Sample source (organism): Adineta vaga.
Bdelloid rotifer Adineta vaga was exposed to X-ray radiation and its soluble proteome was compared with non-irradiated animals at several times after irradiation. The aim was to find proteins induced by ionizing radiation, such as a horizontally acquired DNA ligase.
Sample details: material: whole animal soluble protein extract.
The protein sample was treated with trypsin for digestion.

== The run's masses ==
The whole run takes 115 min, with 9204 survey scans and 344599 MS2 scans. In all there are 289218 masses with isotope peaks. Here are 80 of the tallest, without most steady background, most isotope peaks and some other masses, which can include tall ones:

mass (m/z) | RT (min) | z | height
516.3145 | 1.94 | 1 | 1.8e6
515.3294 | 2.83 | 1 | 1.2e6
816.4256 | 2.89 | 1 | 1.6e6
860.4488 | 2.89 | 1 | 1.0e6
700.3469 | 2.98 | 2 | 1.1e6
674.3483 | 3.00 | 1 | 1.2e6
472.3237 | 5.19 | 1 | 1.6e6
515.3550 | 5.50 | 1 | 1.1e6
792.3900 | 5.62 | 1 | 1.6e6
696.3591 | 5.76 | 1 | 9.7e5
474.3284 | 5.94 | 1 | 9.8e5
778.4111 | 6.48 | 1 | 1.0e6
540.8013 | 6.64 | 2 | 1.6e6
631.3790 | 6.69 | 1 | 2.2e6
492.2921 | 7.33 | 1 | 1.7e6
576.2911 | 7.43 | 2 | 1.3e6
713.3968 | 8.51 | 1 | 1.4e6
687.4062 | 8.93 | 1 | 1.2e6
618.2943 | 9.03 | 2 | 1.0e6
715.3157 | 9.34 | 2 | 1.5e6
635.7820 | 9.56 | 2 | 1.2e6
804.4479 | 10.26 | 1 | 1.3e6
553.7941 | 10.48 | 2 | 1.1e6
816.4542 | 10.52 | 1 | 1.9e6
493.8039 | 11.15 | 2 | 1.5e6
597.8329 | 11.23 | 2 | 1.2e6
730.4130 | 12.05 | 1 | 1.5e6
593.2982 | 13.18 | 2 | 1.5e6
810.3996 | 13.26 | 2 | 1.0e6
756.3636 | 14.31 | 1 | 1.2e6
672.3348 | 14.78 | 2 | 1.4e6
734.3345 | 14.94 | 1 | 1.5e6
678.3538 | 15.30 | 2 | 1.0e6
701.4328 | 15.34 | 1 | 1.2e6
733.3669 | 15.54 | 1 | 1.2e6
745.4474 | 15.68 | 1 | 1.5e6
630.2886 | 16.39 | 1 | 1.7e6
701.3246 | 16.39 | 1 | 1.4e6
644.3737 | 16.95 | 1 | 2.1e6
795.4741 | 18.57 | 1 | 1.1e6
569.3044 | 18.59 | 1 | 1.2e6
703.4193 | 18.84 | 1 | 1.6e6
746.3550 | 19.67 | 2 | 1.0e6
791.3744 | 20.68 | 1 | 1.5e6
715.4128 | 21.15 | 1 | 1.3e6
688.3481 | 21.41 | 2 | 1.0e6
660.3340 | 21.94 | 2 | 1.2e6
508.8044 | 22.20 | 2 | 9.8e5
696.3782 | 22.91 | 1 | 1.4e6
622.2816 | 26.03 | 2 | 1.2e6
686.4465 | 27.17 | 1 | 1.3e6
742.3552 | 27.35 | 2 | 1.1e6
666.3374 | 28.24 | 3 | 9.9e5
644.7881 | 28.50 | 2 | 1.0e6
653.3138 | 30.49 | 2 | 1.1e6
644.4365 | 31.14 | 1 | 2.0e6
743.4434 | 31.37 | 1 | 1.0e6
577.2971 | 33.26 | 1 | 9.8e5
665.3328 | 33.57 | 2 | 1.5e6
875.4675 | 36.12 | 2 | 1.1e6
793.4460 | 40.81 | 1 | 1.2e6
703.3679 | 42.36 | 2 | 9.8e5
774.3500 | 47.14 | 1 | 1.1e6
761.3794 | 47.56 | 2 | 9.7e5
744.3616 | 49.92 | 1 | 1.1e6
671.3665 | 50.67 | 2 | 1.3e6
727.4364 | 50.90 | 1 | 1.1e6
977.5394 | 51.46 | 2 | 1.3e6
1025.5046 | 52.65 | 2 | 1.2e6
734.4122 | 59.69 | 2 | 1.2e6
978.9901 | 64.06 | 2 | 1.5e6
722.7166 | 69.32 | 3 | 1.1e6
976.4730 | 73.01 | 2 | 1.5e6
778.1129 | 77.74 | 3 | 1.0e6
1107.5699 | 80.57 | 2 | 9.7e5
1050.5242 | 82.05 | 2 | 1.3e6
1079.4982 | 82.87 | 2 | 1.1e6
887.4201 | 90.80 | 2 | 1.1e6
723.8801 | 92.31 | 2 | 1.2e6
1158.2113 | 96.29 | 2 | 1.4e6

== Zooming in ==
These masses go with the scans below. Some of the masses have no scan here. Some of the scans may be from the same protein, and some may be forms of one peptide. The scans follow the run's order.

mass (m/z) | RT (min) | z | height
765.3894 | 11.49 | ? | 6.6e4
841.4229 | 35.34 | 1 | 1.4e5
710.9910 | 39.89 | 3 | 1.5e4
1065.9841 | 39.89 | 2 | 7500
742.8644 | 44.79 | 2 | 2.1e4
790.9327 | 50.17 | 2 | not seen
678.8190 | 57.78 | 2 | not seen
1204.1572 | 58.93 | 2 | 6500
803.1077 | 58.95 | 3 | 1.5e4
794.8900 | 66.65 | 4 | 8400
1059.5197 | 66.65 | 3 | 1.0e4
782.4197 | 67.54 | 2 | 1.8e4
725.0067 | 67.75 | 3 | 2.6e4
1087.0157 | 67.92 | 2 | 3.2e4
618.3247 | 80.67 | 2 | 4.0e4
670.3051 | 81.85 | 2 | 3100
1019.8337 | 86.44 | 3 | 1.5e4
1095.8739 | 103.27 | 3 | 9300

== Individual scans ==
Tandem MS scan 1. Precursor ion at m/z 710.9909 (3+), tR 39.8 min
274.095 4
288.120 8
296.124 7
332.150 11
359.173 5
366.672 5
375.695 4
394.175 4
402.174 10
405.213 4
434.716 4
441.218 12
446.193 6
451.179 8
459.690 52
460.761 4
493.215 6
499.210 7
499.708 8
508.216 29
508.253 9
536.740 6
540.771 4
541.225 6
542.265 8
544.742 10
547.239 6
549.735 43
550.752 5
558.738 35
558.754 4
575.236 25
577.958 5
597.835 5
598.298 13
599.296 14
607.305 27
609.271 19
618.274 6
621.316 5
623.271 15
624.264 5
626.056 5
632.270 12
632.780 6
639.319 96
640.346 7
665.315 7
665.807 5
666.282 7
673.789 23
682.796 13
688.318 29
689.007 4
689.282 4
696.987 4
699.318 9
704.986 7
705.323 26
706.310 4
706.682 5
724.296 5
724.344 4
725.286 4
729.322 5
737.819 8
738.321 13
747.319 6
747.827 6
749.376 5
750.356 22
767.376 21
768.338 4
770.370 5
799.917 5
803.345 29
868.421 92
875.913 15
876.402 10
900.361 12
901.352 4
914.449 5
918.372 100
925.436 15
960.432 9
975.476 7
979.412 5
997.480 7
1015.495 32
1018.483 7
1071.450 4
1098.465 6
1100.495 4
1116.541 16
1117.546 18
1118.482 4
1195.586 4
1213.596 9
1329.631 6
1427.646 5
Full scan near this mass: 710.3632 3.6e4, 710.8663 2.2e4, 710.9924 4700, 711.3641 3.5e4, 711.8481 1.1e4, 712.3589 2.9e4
Fragment assignments: 441.218 [y3 +MYK], 542.265 [y4 +T], 639.319 [y5 +P], 767.376 [y6 +Q], 868.421 [y7 +T], 434.716 [y7(2+)], 1015.495 [y8 +F], 508.253 [y8(2+)], 1116.541 [y9 +T], 1213.596 [y10 +P], 607.305 [y10(2+)], 332.150 [b3 +HGH], 446.193 [b4 +N], 575.236 [b5 +E], 288.120 [b5(2+)], 688.318 [b6 +L], 803.345 [b7 +D], 402.174 [b7(2+)], 918.372 [b8 +D], 459.690 [b8(2+)], 508.216 [b9(2+) +P], 558.738 [b10(2+) +T], 632.270 [b11(2+) +F], 682.796 [b12(2+) +T], 750.356 [y6-17], 997.480 [y8-18], 1195.586 [y10-18], 598.298 [y10-18(2+)], 960.432 [y16-17(2+)], 900.361 [b8-18], 901.352 [b8-17], 451.179 [b8-17(2+)], 499.210 [b9-18(2+)], 499.708 [b9-17(2+)], 1098.465 [b10-18], 549.735 [b10-18(2+)], 623.271 [b11-18(2+)], 673.789 [b12-18(2+)], 737.819 [b13-18(2+)], 738.321 [b13-17(2+)], 547.239 [a5], 704.986 [precursor-18(3+)], 705.323 [precursor-17(3+)], 493.215 [internal PTMY], 1117.546 [y9 M+1]
Matches:
  HGHNELDDPTFTQPTMYK [0.99]
From: a variant or close relative of Transketolase-like pyrimidine-binding domain-containing protein (EDS130_LOCUS12586, A0A814DE52, Adineta ricciae)

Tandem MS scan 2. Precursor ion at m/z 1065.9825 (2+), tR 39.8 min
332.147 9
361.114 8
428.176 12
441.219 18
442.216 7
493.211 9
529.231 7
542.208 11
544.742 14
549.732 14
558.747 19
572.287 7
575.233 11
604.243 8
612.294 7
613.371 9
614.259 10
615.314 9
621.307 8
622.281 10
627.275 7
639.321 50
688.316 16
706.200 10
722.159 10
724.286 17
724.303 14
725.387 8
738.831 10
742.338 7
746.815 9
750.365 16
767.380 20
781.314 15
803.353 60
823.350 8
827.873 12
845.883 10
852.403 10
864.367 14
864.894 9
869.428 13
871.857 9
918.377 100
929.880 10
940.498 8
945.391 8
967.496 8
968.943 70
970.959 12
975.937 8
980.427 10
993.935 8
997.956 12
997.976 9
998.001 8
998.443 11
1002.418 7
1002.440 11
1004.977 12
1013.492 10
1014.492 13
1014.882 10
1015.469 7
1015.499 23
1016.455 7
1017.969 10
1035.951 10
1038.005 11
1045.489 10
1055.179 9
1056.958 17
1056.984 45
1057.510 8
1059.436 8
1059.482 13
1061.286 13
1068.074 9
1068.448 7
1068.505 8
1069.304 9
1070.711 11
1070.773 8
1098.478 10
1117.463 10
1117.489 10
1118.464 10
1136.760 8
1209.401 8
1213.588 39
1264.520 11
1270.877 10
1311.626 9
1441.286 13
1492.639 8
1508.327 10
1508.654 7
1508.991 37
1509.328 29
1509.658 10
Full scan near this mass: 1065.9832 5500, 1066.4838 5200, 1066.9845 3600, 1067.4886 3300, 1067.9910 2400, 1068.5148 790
The same neutral mass as scan 1, in a different charge state and at about the same time. Recurring here: that scan's b7, b8, b10(2+), y3, y5, y6, y8 and y10.
Fragment assignments: 441.219 [y3 +MYK], 639.321 [y5 +PT], 767.380 [y6 +Q], 1015.499 [y8 +FT], 1213.588 [y10 +PT], 968.943 [y16(2+)], 332.147 [b3 +HGH], 575.233 [b5 +NE], 688.316 [b6 +L], 803.353 [b7 +D], 918.377 [b8 +D], 558.747 [b10(2+) +PT], 1492.639 [b13 +FTQ], 746.815 [b13(2+)], 845.883 [b15(2+) +PT], 621.307 [y5-18], 622.281 [y5-17], 750.365 [y6-17], 428.176 [b4-18], 1098.478 [b10-18], 549.732 [b10-18(2+)], 1056.984 [precursor-18(2+)], 493.211 [internal PTMY]
Matches:
  HGHNELDDPTFTQPTMYK [0.99]
From: a variant or close relative of Transketolase-like pyrimidine-binding domain-containing protein (EDS130_LOCUS12586, A0A814DE52, Adineta ricciae)

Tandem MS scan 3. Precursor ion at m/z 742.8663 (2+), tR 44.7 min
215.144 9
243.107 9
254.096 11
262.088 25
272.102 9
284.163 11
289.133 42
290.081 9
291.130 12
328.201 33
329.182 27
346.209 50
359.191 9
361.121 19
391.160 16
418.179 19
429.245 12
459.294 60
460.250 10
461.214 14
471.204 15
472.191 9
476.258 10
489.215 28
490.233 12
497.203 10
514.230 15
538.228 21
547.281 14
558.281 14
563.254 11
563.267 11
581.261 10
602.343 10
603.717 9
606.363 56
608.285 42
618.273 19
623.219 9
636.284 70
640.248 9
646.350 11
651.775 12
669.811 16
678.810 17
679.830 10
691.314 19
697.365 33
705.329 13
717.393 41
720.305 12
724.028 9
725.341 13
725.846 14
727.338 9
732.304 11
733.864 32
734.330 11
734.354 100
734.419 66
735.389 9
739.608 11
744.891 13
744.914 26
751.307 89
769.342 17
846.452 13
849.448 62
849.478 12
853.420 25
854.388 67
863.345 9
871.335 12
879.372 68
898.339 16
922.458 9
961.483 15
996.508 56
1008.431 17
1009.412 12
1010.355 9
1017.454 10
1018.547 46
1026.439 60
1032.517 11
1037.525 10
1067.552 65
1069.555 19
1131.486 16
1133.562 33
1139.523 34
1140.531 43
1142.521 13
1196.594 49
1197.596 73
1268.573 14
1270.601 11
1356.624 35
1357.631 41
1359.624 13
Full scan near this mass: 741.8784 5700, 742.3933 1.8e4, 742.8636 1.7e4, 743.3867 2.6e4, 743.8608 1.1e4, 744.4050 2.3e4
Fragment assignments: 346.209 [y3 +QAK], 459.294 [y4 +L], 606.363 [y5 +F], 734.419 [y6 +Q], 849.448 [y7 +D], 996.508 [y8 +F], 1067.552 [y9 +A], 1196.594 [y10 +E], 1356.624 [y11 +C[Carbamidomethyl]], 678.810 [y11(2+)], 289.133 [b2 +KC[Carbamidomethyl]], 418.179 [b3 +E], 489.215 [b4 +A], 636.284 [b5 +F], 751.307 [b6 +D], 879.372 [b7 +Q], 1026.439 [b8 +F], 1139.523 [b9 +L], 669.811 [b11(2+) +QA], 328.201 [y3-18], 329.182 [y3-17], 717.393 [y6-17], 272.102 [b2-17], 471.204 [b4-18], 472.191 [b4-17], 618.273 [b5-18], 1008.431 [b8-18], 1009.412 [b8-17], 608.285 [a5], 733.864 [precursor-18(2+)], 734.354 [precursor-17(2+)], 262.088 [internal C[Carbamidomethyl]E-28], 290.081 [internal C[Carbamidomethyl]E], 361.121 [internal C[Carbamidomethyl]EA], 391.160 [internal FDQ], 538.228 [internal FDQF], 1140.531 [b9 M+1], 1357.631 [y11 M+1]
Matches:
  KC[Carbamidomethyl]EAFDQFLQAK [0.99]
From: Transketolase-like pyrimidine-binding domain-containing protein (EDS130_LOCUS12586, A0A814DE52, Adineta ricciae)

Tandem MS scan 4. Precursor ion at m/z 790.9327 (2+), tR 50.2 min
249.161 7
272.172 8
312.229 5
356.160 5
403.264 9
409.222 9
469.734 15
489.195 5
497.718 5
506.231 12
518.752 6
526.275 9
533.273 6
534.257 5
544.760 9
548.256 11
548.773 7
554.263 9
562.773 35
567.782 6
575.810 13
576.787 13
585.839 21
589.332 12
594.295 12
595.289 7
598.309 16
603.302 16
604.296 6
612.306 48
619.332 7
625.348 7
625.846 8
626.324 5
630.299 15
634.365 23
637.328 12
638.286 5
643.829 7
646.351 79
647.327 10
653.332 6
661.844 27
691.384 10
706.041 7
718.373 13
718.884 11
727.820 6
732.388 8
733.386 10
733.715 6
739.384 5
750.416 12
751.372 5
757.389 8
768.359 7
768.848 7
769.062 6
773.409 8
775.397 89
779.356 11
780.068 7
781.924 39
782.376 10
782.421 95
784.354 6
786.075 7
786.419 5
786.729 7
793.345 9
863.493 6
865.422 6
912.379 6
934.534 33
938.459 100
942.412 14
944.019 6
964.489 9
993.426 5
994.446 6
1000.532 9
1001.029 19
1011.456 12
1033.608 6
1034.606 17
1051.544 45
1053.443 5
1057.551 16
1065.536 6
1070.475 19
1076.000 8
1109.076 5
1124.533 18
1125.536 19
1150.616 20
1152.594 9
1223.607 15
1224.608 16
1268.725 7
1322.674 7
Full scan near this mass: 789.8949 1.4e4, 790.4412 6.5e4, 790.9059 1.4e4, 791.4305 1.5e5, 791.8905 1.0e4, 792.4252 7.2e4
Fragment assignments: 409.222 [y3 +AYR], 637.328 [y5 +ID], 750.416 [y6 +L], 863.493 [y7 +L], 934.534 [y8 +A], 1033.608 [y9 +V], 585.839 [y10(2+) +H], 634.365 [y11(2+) +P], 691.384 [y12(2+) +N], 548.256 [b5], 647.327 [b6 +V], 718.373 [b7 +A], 506.231 [y4-18], 619.332 [y5-18], 733.386 [y6-17], 625.348 [y11-18(2+)], 625.846 [y11-17(2+)], 630.299 [b6-17], 781.924 [precursor-18(2+)], 782.421 [precursor-17(2+)]
Matches:
  QANPHVALLIDAYR [0.99]
From: Transketolase-like pyrimidine-binding domain-containing protein (EDS130_LOCUS12586, A0A814DE52, Adineta ricciae)

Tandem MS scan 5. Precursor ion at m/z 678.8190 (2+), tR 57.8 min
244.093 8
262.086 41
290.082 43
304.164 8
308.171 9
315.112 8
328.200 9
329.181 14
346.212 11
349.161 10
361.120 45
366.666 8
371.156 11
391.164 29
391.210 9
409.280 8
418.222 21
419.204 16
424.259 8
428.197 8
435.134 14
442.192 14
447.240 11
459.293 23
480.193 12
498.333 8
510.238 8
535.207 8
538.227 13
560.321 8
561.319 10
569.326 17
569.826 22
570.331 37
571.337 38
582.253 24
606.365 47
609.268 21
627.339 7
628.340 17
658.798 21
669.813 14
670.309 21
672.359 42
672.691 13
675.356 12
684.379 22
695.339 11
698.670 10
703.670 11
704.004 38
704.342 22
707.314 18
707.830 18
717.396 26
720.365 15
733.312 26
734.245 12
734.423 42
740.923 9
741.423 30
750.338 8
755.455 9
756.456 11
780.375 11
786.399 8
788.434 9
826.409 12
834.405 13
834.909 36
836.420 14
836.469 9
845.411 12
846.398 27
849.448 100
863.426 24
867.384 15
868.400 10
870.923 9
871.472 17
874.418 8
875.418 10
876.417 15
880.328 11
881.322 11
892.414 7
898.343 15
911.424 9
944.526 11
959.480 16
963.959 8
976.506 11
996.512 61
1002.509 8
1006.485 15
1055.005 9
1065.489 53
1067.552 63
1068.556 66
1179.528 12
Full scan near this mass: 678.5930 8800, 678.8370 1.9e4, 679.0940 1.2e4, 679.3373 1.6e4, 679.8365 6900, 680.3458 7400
Against scan 3, the neutral mass is about 128.09 Da lighter. Recurring here: scan 3's y3, y4, y5, y6, y7, y8 and y9. Shifted by that mass: that scan's b3 to 290.082 (b2 here), b4 to 361.120 (b3 here), b8 to 898.343 (b7 here).
Fragment assignments: 346.212 [y3 +QAK], 459.293 [y4 +L], 606.365 [y5 +F], 734.423 [y6 +Q], 849.448 [y7 +D], 996.512 [y8 +F], 1067.552 [y9 +A], 290.082 [b2 +C[Carbamidomethyl]E], 361.120 [b3 +A], 898.343 [b7], 328.200 [y3-18], 329.181 [y3-17], 717.396 [y6-17], 734.245 [b6-17], 880.328 [b7-18], 881.322 [b7-17], 262.086 [a2], 669.813 [precursor-18(2+)], 670.309 [precursor-17(2+)], 391.164 [internal FDQ], 1068.556 [y9 M+1]
Matches:
  C[Carbamidomethyl]EAFDQFLQAK [0.99]
From: Transketolase-like pyrimidine-binding domain-containing protein (EDS130_LOCUS12586, A0A814DE52, Adineta ricciae)

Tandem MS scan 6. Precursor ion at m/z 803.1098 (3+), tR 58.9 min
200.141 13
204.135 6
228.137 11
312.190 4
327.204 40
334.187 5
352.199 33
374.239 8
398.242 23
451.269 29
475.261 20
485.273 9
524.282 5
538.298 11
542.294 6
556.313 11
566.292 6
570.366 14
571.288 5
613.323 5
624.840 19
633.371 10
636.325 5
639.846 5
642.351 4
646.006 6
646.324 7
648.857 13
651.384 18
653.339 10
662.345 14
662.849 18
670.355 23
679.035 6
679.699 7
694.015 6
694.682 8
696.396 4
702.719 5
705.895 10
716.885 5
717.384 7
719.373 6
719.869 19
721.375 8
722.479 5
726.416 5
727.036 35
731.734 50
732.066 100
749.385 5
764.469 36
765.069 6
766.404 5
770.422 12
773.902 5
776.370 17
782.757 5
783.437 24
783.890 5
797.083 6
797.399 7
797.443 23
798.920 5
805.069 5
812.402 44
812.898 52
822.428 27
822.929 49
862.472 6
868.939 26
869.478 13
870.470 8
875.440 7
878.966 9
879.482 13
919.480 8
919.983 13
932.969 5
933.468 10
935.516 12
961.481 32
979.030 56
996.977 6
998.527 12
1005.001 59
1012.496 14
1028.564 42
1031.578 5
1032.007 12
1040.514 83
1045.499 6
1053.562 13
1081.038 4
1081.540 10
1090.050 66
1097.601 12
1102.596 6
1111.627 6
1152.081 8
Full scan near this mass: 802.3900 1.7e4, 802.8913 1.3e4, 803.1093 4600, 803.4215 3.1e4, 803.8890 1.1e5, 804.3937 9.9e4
Fragment assignments: 204.135 [y2 +GK], 374.239 [y4 +AV], 570.366 [y6 +PV], 869.478 [y9 +ANN], 998.527 [y10 +E], 1111.627 [y11 +L], 556.313 [y11(2+)], 624.840 [y12(2+) +H], 716.885 [y14(2+) +PS], 773.902 [y15(2+) +N], 822.428 [y16(2+) +P], 878.966 [y17(2+) +I], 935.516 [y18(2+) +L], 979.030 [y19(2+) +S], 1028.564 [y20(2+) +V], 731.734 [y21(3+) +H], 352.199 [b3 +TLH], 451.269 [b4 +V], 538.298 [b5 +S], 651.384 [b6 +L], 764.469 [b7 +I], 648.857 [b12(2+)], 862.472 [b16(2+)], 919.480 [b17(2+) +N], 1102.596 [b21(2+)], 870.470 [y17-17(2+)], 334.187 [b3-18], 633.371 [b6-18], 639.846 [b12-18(2+)], 696.396 [b13-18(2+)], 797.443 [precursor-17(3+)], 228.137 [internal AVG], 327.204 [internal VAVG], 717.384 [y14(2+) M+1], 732.066 [y21(3+) M+1], 822.929 [y16(2+) M+1], 919.983 [b17(2+) M+1]
Matches:
  TLHVSLIPNPSHLEANNPVAVGK [0.99]
From: Transketolase-like pyrimidine-binding domain-containing protein (EDS130_LOCUS12586, A0A814DE52, Adineta ricciae)

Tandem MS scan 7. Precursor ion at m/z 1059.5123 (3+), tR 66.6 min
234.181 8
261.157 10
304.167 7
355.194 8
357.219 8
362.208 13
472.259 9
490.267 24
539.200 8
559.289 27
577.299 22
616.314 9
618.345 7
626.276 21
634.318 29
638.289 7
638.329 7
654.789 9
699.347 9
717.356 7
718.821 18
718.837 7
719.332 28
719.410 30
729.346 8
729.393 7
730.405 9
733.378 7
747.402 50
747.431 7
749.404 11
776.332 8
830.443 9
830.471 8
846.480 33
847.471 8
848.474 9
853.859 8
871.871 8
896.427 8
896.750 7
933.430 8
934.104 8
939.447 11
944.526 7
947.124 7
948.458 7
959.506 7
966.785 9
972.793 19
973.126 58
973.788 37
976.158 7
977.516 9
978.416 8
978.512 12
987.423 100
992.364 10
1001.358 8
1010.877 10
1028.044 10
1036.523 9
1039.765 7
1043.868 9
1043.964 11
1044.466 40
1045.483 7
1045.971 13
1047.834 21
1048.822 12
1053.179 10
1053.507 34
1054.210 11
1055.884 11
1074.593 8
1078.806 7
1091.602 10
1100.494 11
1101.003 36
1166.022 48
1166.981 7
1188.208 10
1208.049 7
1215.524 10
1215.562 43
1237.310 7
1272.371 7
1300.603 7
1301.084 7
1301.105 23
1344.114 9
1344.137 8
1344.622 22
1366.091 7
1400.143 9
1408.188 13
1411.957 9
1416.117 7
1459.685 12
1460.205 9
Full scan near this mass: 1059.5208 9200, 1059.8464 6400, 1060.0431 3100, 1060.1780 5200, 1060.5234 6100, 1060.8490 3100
Fragment assignments: 304.167 [y2 +ER], 626.276 [y10(2+)], 654.789 [y11(2+) +G], 718.821 [y13(2+) +GA], 776.332 [y14(2+) +D], 987.423 [y18(2+)], 1043.964 [y19(2+) +L], 1100.494 [y20(2+) +L], 1166.022 [y21(2+) +M], 1215.562 [y22(2+) +V], 1300.603 [y24(2+) +GI], 1344.137 [y25(2+) +S], 972.793 [y27(3+) +TQ], 261.157 [b2 +FL], 362.208 [b3 +T], 490.267 [b4 +Q], 577.299 [b5 +S], 634.318 [b6 +G], 747.402 [b7 +I], 846.480 [b8 +V], 977.516 [b9 +M], 719.410 [b13(2+)], 978.416 [y18-18(2+)], 472.259 [b4-18], 559.289 [b5-18], 616.314 [b6-18], 729.393 [b7-18], 959.506 [b9-18], 1053.507 [precursor-18(3+)], 973.126 [y27(3+) M+1]
Matches:
  FLTQSGIVMLLPHGMDGAGPEHSSC[Carbamidomethyl]HIER [0.99]
From: Transketolase-like pyrimidine-binding domain-containing protein (EDS130_LOCUS12586, A0A814DE52, Adineta ricciae)

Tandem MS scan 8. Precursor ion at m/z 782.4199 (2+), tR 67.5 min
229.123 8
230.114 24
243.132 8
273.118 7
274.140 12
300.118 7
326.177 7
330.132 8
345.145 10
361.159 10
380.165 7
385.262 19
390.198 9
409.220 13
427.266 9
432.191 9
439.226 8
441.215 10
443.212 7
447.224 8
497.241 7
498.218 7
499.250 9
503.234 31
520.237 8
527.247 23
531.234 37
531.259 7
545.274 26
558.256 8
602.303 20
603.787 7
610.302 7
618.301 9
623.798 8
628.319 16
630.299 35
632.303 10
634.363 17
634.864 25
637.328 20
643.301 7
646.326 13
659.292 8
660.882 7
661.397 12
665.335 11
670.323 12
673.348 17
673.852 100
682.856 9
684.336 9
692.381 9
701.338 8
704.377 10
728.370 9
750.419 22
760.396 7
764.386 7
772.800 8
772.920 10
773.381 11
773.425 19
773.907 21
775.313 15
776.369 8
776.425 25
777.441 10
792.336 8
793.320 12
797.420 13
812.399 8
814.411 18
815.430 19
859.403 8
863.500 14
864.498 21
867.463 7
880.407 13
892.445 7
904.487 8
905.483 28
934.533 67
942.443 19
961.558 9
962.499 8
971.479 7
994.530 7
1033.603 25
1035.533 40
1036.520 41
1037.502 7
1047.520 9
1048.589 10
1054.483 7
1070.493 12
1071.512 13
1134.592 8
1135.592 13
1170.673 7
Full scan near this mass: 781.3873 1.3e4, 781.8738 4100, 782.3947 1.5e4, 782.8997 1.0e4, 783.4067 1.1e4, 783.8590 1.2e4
Against scan 4, the neutral mass is about 17.03 Da lighter. Recurring here: that scan's y3, y5, y6, y7, y8, y9 and y11(2+). Moved by the same mass: scan 4's b5 to 531.234, b6 to 630.299, b7 to 701.338.
Fragment assignments: 409.220 [y3 +AYR], 637.328 [y5 +ID], 750.419 [y6 +L], 863.500 [y7 +L], 934.533 [y8 +A], 1033.603 [y9 +V], 1170.673 [y10 +H], 634.363 [y11(2+) +P], 531.234 [b5], 630.299 [b6 +V], 701.338 [b7 +A], 814.411 [b8 +L], 503.234 [a5], 602.303 [a6], 673.348 [a7], 773.425 [precursor-18(2+)], 773.907 [precursor-17(2+)], 634.864 [y11(2+) M+1]
Matches:
  [Gln->pyro-Glu]-QANPHVALLIDAYR [0.99]
From: Transketolase-like pyrimidine-binding domain-containing protein (EDS130_LOCUS12586, A0A814DE52, Adineta ricciae)
Probably co-isolated: TDPNVMQDYLLPR [z=2] - 527.247 [b5], 904.487 [y7], 1035.533 [y8], 1134.592 [y9]

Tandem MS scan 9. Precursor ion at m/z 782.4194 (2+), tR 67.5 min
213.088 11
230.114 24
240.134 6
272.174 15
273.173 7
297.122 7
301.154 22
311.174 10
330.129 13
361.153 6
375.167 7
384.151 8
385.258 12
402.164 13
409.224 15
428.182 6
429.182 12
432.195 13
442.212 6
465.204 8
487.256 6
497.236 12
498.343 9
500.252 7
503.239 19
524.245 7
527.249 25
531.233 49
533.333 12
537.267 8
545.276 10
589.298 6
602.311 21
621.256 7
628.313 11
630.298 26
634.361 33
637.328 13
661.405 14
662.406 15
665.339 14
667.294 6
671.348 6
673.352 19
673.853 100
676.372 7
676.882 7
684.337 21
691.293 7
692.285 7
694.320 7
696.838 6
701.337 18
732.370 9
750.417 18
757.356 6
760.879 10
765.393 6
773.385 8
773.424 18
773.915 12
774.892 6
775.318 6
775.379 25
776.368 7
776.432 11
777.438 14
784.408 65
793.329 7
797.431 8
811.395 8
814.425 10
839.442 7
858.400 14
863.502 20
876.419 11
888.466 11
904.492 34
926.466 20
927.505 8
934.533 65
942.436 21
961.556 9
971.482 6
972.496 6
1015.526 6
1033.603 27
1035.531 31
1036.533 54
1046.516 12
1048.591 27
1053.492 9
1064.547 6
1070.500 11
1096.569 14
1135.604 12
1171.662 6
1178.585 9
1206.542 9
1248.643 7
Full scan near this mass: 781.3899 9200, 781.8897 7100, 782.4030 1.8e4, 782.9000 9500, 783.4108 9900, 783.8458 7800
Same precursor as scan 8 and at about the same time. Recurring here: that scan's b8, y3, y5, y6, y7, y8, y9 and y11(2+).
Fragment assignments: 409.224 [y3 +AYR], 524.245 [y4 +D], 637.328 [y5 +I], 750.417 [y6 +L], 863.502 [y7 +L], 934.533 [y8 +A], 1033.603 [y9 +V], 634.361 [y11(2+) +PH], 297.122 [b3 +[Gln->pyro-Glu]-QAN], 531.233 [b5 +PH], 630.298 [b6 +V], 701.337 [b7 +A], 814.425 [b8 +L], 927.505 [b9 +L], 503.239 [a5], 773.424 [precursor-18(2+)], 773.915 [precursor-17(2+)]
Matches:
  [Gln->pyro-Glu]-QANPHVALLIDAYR [0.99]
From: Transketolase-like pyrimidine-binding domain-containing protein (EDS130_LOCUS12586, A0A814DE52, Adineta ricciae)
Probably co-isolated: TDPNVMQDYLLPR [z=2] - 272.174 [y2], 385.258 [y3], 498.343 [y4], 527.249 [b5], 661.405 [y5], 776.432 [y6], 904.492 [y7], 1035.531 [y8], 1248.643 [y10]

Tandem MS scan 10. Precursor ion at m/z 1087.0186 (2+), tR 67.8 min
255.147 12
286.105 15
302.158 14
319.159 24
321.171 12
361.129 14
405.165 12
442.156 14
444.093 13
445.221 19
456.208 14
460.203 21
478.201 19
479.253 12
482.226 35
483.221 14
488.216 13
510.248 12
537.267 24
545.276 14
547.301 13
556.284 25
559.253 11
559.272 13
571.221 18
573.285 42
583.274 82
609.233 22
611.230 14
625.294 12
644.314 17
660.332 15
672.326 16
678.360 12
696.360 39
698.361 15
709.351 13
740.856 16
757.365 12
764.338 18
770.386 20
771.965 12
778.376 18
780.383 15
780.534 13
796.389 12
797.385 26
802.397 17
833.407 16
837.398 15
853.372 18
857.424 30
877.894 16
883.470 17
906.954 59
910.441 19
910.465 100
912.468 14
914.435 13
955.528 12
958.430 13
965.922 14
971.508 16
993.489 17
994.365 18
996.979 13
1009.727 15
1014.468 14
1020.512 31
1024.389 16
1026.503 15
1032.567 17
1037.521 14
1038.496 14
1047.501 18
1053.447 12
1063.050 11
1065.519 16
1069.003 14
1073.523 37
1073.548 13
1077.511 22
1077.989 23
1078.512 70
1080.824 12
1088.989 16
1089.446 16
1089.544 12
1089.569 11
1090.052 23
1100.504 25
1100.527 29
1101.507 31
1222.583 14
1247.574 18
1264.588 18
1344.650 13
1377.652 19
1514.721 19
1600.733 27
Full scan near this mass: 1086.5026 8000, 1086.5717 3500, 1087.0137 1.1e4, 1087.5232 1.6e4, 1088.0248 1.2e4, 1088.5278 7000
Fragment assignments: 319.159 [y3 +DGK], 482.226 [y4 +Y], 583.274 [y5 +T], 696.360 [y6 +L], 1100.504 [y10], 757.365 [y13(2+) +HLY], 1600.733 [y14 +S], 857.424 [y15(2+) +L], 906.954 [y16(2+) +V], 361.129 [b4], 460.203 [b5 +V], 573.285 [b6 +L], 660.332 [b7 +S], 797.385 [b8 +H], 910.465 [b9 +L], 1073.523 [b10 +Y], 537.267 [b10(2+)], 1344.650 [b13-18], 837.398 [b16-18(2+)], 1078.512 [precursor-17(2+)], 1101.507 [y10 M+1]
Matches:
  STGDVLSHLYTSTDLTYDGK [0.99]
From: Transketolase-like pyrimidine-binding domain-containing protein (EDS130_LOCUS12586, A0A814DE52, Adineta ricciae)

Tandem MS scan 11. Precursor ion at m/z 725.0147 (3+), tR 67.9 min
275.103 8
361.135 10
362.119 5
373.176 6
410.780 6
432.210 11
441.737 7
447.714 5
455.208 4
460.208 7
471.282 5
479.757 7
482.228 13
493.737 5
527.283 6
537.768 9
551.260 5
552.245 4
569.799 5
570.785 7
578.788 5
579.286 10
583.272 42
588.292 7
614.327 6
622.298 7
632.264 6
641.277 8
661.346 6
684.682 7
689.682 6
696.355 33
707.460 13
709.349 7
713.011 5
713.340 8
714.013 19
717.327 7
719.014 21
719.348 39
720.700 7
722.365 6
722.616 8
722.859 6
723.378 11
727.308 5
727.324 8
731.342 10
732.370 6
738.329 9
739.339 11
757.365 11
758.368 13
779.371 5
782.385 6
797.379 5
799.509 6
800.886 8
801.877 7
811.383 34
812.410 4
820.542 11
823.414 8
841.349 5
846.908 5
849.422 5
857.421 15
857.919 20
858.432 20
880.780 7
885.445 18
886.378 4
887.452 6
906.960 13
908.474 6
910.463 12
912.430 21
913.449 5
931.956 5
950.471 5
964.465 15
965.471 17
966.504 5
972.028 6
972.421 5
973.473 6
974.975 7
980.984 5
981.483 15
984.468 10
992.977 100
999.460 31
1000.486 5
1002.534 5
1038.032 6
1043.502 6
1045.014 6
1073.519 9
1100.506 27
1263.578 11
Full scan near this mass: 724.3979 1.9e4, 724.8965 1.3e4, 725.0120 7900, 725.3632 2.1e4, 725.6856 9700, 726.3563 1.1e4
Same neutral mass as scan 10, at another charge and at about the same time. Shared peaks include that scan's b10, y4, y5, y6, y10, y13(2+), y15(2+) and y16(2+).
Fragment assignments: 482.228 [y4], 583.272 [y5 +T], 696.355 [y6 +L], 811.383 [y7 +D], 912.430 [y8 +T], 999.460 [y9 +S], 1100.506 [y10 +T], 1263.578 [y11 +Y], 757.365 [y13(2+) +HL], 800.886 [y14(2+) +S], 857.421 [y15(2+) +L], 906.960 [y16(2+) +V], 964.465 [y17(2+) +D], 992.977 [y18(2+) +G], 1043.502 [y19(2+) +T], 361.135 [b4], 460.208 [b5 +V], 797.379 [b8 +LSH], 910.463 [b9 +L], 1073.519 [b10 +Y], 739.339 [b14(2+)], 447.714 [y8-18(2+)], 984.468 [y18-17(2+)], 779.371 [b8-18], 578.788 [b11-18(2+)], 622.298 [b12-18(2+)], 432.210 [a5], 719.014 [precursor-18(3+)], 719.348 [precursor-17(3+)], 857.919 [y15(2+) M+1]
Matches:
  STGDVLSHLYTSTDLTYDGK [0.99]
From: Transketolase-like pyrimidine-binding domain-containing protein (EDS130_LOCUS12586, A0A814DE52, Adineta ricciae)

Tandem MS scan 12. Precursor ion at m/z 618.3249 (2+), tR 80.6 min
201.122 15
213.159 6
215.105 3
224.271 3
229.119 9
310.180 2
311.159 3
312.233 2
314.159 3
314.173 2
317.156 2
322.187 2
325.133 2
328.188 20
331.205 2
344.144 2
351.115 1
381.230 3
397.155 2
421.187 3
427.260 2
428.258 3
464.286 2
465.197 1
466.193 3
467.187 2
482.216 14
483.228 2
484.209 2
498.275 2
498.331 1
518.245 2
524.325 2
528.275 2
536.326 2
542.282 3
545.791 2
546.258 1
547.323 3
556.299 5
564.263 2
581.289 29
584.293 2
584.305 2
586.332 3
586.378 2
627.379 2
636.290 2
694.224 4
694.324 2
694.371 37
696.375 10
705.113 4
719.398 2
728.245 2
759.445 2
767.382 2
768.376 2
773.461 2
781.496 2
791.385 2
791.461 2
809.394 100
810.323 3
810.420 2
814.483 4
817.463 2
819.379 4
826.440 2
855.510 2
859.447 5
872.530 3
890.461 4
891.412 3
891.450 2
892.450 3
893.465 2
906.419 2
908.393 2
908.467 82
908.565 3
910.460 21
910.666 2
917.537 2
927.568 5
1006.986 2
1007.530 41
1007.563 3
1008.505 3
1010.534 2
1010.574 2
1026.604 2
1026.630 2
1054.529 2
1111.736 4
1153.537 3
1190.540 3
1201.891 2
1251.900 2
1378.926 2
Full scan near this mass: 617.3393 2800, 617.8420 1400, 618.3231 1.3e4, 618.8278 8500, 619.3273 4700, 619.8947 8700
Fragment assignments: 322.187 [y2 +FR], 482.216 [y3 +C[Carbamidomethyl]], 581.289 [y4 +V], 694.371 [y5 +L], 809.394 [y6 +D], 908.467 [y7 +V], 1007.530 [y8 +V], 229.119 [b2 +DI], 328.188 [b3 +V], 427.260 [b4 +V], 542.282 [b5 +D], 465.197 [y3-17], 564.263 [y4-17], 791.385 [y6-18], 890.461 [y7-18], 891.450 [y7-17], 310.180 [b3-18], 201.122 [a2], 213.159 [internal IV], 215.105 [internal VD], 314.173 [internal VVD]
Matches:
  DIVVDLVC[Carbamidomethyl]FR [0.99]
From: Transketolase-like pyrimidine-binding domain-containing protein (EDS130_LOCUS12586, A0A814DE52, Adineta ricciae)

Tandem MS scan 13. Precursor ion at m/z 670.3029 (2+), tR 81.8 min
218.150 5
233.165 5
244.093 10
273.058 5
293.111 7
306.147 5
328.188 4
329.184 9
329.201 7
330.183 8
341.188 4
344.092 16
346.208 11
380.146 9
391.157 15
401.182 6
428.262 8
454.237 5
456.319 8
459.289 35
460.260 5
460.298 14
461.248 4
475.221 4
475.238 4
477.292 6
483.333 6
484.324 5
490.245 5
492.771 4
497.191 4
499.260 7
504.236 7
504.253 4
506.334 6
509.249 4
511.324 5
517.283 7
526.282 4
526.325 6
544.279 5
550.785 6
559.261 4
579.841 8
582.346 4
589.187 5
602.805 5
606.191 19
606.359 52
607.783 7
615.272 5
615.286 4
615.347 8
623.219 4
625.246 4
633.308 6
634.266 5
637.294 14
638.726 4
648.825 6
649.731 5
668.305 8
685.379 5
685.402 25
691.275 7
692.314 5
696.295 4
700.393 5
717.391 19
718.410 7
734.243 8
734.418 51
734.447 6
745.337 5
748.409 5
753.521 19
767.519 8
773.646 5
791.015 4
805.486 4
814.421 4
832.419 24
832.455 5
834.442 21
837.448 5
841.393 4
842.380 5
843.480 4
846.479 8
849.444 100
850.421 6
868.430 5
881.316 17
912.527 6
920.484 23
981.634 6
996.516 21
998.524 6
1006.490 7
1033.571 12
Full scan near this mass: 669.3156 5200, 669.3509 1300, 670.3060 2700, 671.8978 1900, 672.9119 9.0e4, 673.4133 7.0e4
Relative to scan 5, this peptide measures about 17.03 Da lighter. The peaks in common include scan 5's y3, y4, y5, y6, y7 and y8. Shifted by that mass: that scan's b2 to 273.058, b3 to 344.092, b7 to 881.316.
Fragment assignments: 218.150 [y2 +AK], 346.208 [y3 +Q], 459.289 [y4 +L], 606.359 [y5 +F], 734.418 [y6 +Q], 849.444 [y7 +D], 996.516 [y8 +F], 273.058 [b2 +C[Pyro-carbamidomethyl]E], 344.092 [b3 +A], 606.191 [b5 +FD], 734.243 [b6 +Q], 881.316 [b7 +F], 329.184 [y3-17], 717.391 [y6-17], 832.419 [y7-17], 490.245 [y8-17(2+)], 244.093 [internal DQ]
Matches:
  C[Pyro-carbamidomethyl]EAFDQFLQAK [0.70]
From: Transketolase-like pyrimidine-binding domain-containing protein (EDS130_LOCUS12586, A0A814DE52, Adineta ricciae), if the peptide is right

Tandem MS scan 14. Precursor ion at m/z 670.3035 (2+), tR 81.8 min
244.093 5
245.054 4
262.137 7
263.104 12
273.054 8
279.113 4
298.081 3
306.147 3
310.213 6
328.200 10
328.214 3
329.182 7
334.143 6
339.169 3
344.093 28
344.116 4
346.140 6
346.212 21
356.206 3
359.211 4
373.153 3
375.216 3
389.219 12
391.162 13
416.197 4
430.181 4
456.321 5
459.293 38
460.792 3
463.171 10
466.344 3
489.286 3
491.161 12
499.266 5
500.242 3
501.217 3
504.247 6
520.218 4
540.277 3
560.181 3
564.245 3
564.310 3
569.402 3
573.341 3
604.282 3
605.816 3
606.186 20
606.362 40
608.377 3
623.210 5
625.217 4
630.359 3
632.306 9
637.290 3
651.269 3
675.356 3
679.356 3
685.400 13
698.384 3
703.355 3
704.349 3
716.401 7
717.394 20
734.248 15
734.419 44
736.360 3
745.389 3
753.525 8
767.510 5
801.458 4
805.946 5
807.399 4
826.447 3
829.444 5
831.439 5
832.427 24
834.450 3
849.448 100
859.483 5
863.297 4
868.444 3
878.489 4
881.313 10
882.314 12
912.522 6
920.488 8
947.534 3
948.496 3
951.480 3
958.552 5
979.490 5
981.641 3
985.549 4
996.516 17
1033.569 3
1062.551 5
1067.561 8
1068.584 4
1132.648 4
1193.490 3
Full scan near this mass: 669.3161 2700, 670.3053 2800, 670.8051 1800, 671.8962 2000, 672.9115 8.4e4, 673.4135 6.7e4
Compared with scan 5, the neutral mass is about 17.03 Da lighter. Shared peaks include that scan's y3, y4, y5, y6, y7, y8 and y9. Moved by the same mass: that scan's b2 to 273.054, b3 to 344.093, b7 to 881.313.
Fragment assignments: 346.212 [y3 +QAK], 459.293 [y4 +L], 606.362 [y5 +F], 734.419 [y6 +Q], 849.448 [y7 +D], 996.516 [y8 +F], 1067.561 [y9 +A], 273.054 [b2 +C[Pyro-carbamidomethyl]E], 344.093 [b3 +A], 491.161 [b4 +F], 606.186 [b5 +D], 734.248 [b6 +Q], 881.313 [b7 +F], 1193.490 [b10 +LQA], 328.200 [y3-18], 329.182 [y3-17], 717.394 [y6-17], 831.439 [y7-18], 832.427 [y7-17], 979.490 [y8-17], 863.297 [b7-18], 244.093 [internal DQ], 263.104 [internal FD], 334.143 [internal AFD], 389.219 [internal QFL], 391.162 [internal FDQ], 504.247 [internal DQFL]
Matches:
  C[Pyro-carbamidomethyl]EAFDQFLQAK [0.75]
From: Transketolase-like pyrimidine-binding domain-containing protein (EDS130_LOCUS12586, A0A814DE52, Adineta ricciae), if the peptide is right

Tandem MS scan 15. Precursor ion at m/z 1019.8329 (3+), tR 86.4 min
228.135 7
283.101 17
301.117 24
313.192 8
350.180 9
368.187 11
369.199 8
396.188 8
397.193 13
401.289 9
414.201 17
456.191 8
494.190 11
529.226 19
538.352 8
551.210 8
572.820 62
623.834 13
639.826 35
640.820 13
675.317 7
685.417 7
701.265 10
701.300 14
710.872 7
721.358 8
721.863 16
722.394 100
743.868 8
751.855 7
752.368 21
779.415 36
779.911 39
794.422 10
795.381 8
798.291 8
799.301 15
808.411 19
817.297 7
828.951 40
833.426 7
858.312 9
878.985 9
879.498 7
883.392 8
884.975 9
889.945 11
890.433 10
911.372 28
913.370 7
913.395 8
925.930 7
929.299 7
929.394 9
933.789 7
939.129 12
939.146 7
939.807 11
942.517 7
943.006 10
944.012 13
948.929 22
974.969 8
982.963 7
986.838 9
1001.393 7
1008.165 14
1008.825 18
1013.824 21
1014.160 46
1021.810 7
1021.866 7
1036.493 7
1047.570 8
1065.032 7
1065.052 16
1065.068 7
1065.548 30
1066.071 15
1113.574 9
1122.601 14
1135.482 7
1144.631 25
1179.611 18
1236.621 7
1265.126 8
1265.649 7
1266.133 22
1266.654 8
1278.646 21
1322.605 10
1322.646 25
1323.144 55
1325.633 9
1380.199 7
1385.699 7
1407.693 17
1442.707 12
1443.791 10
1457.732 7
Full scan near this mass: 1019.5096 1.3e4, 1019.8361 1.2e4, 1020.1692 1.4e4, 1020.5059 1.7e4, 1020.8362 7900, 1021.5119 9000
Fragment assignments: 401.289 [y3 +LLR], 538.352 [y4 +H], 685.417 [y5 +F], 1047.570 [y8 +AQY], 1144.631 [y9 +P], 572.820 [y9(2+)], 1443.791 [y12 +PTT], 722.394 [y12(2+)], 779.415 [y13(2+) +N], 828.951 [y14(2+) +V], 942.517 [y16(2+) +QV], 1065.052 [y18(2+) +NM], 1236.621 [y21(2+) +DDI], 1265.126 [y22(2+) +G], 1322.646 [y23(2+) +D], 1407.693 [y25(2+) +GI], 301.117 [b3 +ENG], 414.201 [b4 +I], 529.226 [b5 +D], 701.265 [b7 +GD], 929.394 [b9 +DI], 283.101 [b3-18], 396.188 [b4-18], 798.291 [b8-18], 911.372 [b9-18], 1013.824 [precursor-18(3+)], 1014.160 [precursor-17(3+)], 228.135 [internal IN], 779.911 [y13(2+) M+1], 1065.548 [y18(2+) M+1], 1323.144 [y23(2+) M+1]
Matches:
  ENGIDGDDINMQVVNPTTPAQYFHLLR [0.99]
From: a variant or close relative of Transketolase-like pyrimidine-binding domain-containing protein (EDS130_LOCUS12586, A0A814DE52, Adineta ricciae)

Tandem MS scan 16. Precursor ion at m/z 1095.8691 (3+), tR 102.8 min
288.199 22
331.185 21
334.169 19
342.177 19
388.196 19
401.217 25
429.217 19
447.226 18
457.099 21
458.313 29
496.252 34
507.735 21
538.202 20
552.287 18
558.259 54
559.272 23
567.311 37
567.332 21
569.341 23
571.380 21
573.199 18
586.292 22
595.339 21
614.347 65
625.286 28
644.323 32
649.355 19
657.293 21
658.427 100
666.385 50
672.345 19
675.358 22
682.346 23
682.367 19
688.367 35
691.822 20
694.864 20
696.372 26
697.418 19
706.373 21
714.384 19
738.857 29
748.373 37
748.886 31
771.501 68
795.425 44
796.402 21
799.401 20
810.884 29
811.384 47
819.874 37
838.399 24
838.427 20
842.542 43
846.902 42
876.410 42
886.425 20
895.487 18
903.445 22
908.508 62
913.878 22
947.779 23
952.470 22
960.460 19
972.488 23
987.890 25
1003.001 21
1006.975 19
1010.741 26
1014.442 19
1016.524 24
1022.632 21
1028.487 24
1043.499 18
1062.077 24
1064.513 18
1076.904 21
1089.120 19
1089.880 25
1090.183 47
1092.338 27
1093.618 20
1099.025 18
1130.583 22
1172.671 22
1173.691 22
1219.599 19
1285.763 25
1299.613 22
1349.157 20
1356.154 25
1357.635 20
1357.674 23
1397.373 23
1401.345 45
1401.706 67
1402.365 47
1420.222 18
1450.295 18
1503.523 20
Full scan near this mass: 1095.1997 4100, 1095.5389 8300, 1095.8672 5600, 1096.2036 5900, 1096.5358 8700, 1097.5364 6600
Fragment assignments: 496.252 [y4], 696.372 [y6 +SI], 691.822 [y12(2+)], 1219.599 [y22(2+)], 1299.613 [y23(2+) +C[Carbamidomethyl]], 1356.154 [y24(2+) +I], 688.367 [b6], 429.217 [b4-17], 558.259 [b5-17], 1090.183 [precursor-17(3+)]
Matches:
  QGFLEIC[Carbamidomethyl]NSILSEEAVLGFDYGFSIHDPK [0.90]
From: Transketolase-like pyrimidine-binding domain-containing protein (EDS130_LOCUS12586, A0A814DE52, Adineta ricciae)

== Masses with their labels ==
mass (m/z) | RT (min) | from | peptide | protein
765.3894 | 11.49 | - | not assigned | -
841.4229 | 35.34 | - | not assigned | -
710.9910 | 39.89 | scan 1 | HGHNELDDPTFTQPTMYK | a variant or close relative of Transketolase-like pyrimidine-binding domain-containing protein (A0A814DE52)
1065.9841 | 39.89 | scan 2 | HGHNELDDPTFTQPTMYK | a variant or close relative of Transketolase-like pyrimidine-binding domain-containing protein (A0A814DE52)
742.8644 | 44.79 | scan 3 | KC[Carbamidomethyl]EAFDQFLQAK | Transketolase-like pyrimidine-binding domain-containing protein (A0A814DE52)
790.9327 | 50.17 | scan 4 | QANPHVALLIDAYR | Transketolase-like pyrimidine-binding domain-containing protein (A0A814DE52)
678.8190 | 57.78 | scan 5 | C[Carbamidomethyl]EAFDQFLQAK | Transketolase-like pyrimidine-binding domain-containing protein (A0A814DE52)
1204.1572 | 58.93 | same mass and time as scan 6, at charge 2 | TLHVSLIPNPSHLEANNPVAVGK | Transketolase-like pyrimidine-binding domain-containing protein (A0A814DE52)
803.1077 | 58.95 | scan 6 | TLHVSLIPNPSHLEANNPVAVGK | Transketolase-like pyrimidine-binding domain-containing protein (A0A814DE52)
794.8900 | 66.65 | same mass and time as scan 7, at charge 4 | FLTQSGIVMLLPHGMDGAGPEHSSC[Carbamidomethyl]HIER | Transketolase-like pyrimidine-binding domain-containing protein (A0A814DE52)
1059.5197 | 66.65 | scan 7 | FLTQSGIVMLLPHGMDGAGPEHSSC[Carbamidomethyl]HIER | Transketolase-like pyrimidine-binding domain-containing protein (A0A814DE52)
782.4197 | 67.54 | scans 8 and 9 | [Gln->pyro-Glu]-QANPHVALLIDAYR | Transketolase-like pyrimidine-binding domain-containing protein (A0A814DE52)
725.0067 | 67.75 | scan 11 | STGDVLSHLYTSTDLTYDGK | Transketolase-like pyrimidine-binding domain-containing protein (A0A814DE52)
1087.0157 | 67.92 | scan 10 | STGDVLSHLYTSTDLTYDGK | Transketolase-like pyrimidine-binding domain-containing protein (A0A814DE52)
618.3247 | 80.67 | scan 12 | DIVVDLVC[Carbamidomethyl]FR | Transketolase-like pyrimidine-binding domain-containing protein (A0A814DE52)
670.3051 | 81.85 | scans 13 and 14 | C[Pyro-carbamidomethyl]EAFDQFLQAK (uncertain) | Transketolase-like pyrimidine-binding domain-containing protein (A0A814DE52), if the peptide is right
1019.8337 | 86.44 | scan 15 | ENGIDGDDINMQVVNPTTPAQYFHLLR | a variant or close relative of Transketolase-like pyrimidine-binding domain-containing protein (A0A814DE52)
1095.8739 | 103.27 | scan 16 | QGFLEIC[Carbamidomethyl]NSILSEEAVLGFDYGFSIHDPK | Transketolase-like pyrimidine-binding domain-containing protein (A0A814DE52)

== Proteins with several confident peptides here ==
- Scans 1, 2, 3, 4, 5, 6, 7, 8, 9, 10, 11, 12, 15 and 16: 10 peptides of Transketolase-like pyrimidine-binding domain-containing protein (EDS130_LOCUS12586, A0A814DE52, Adineta ricciae) or of its close relatives. Scans 13 and 14 may belong here too.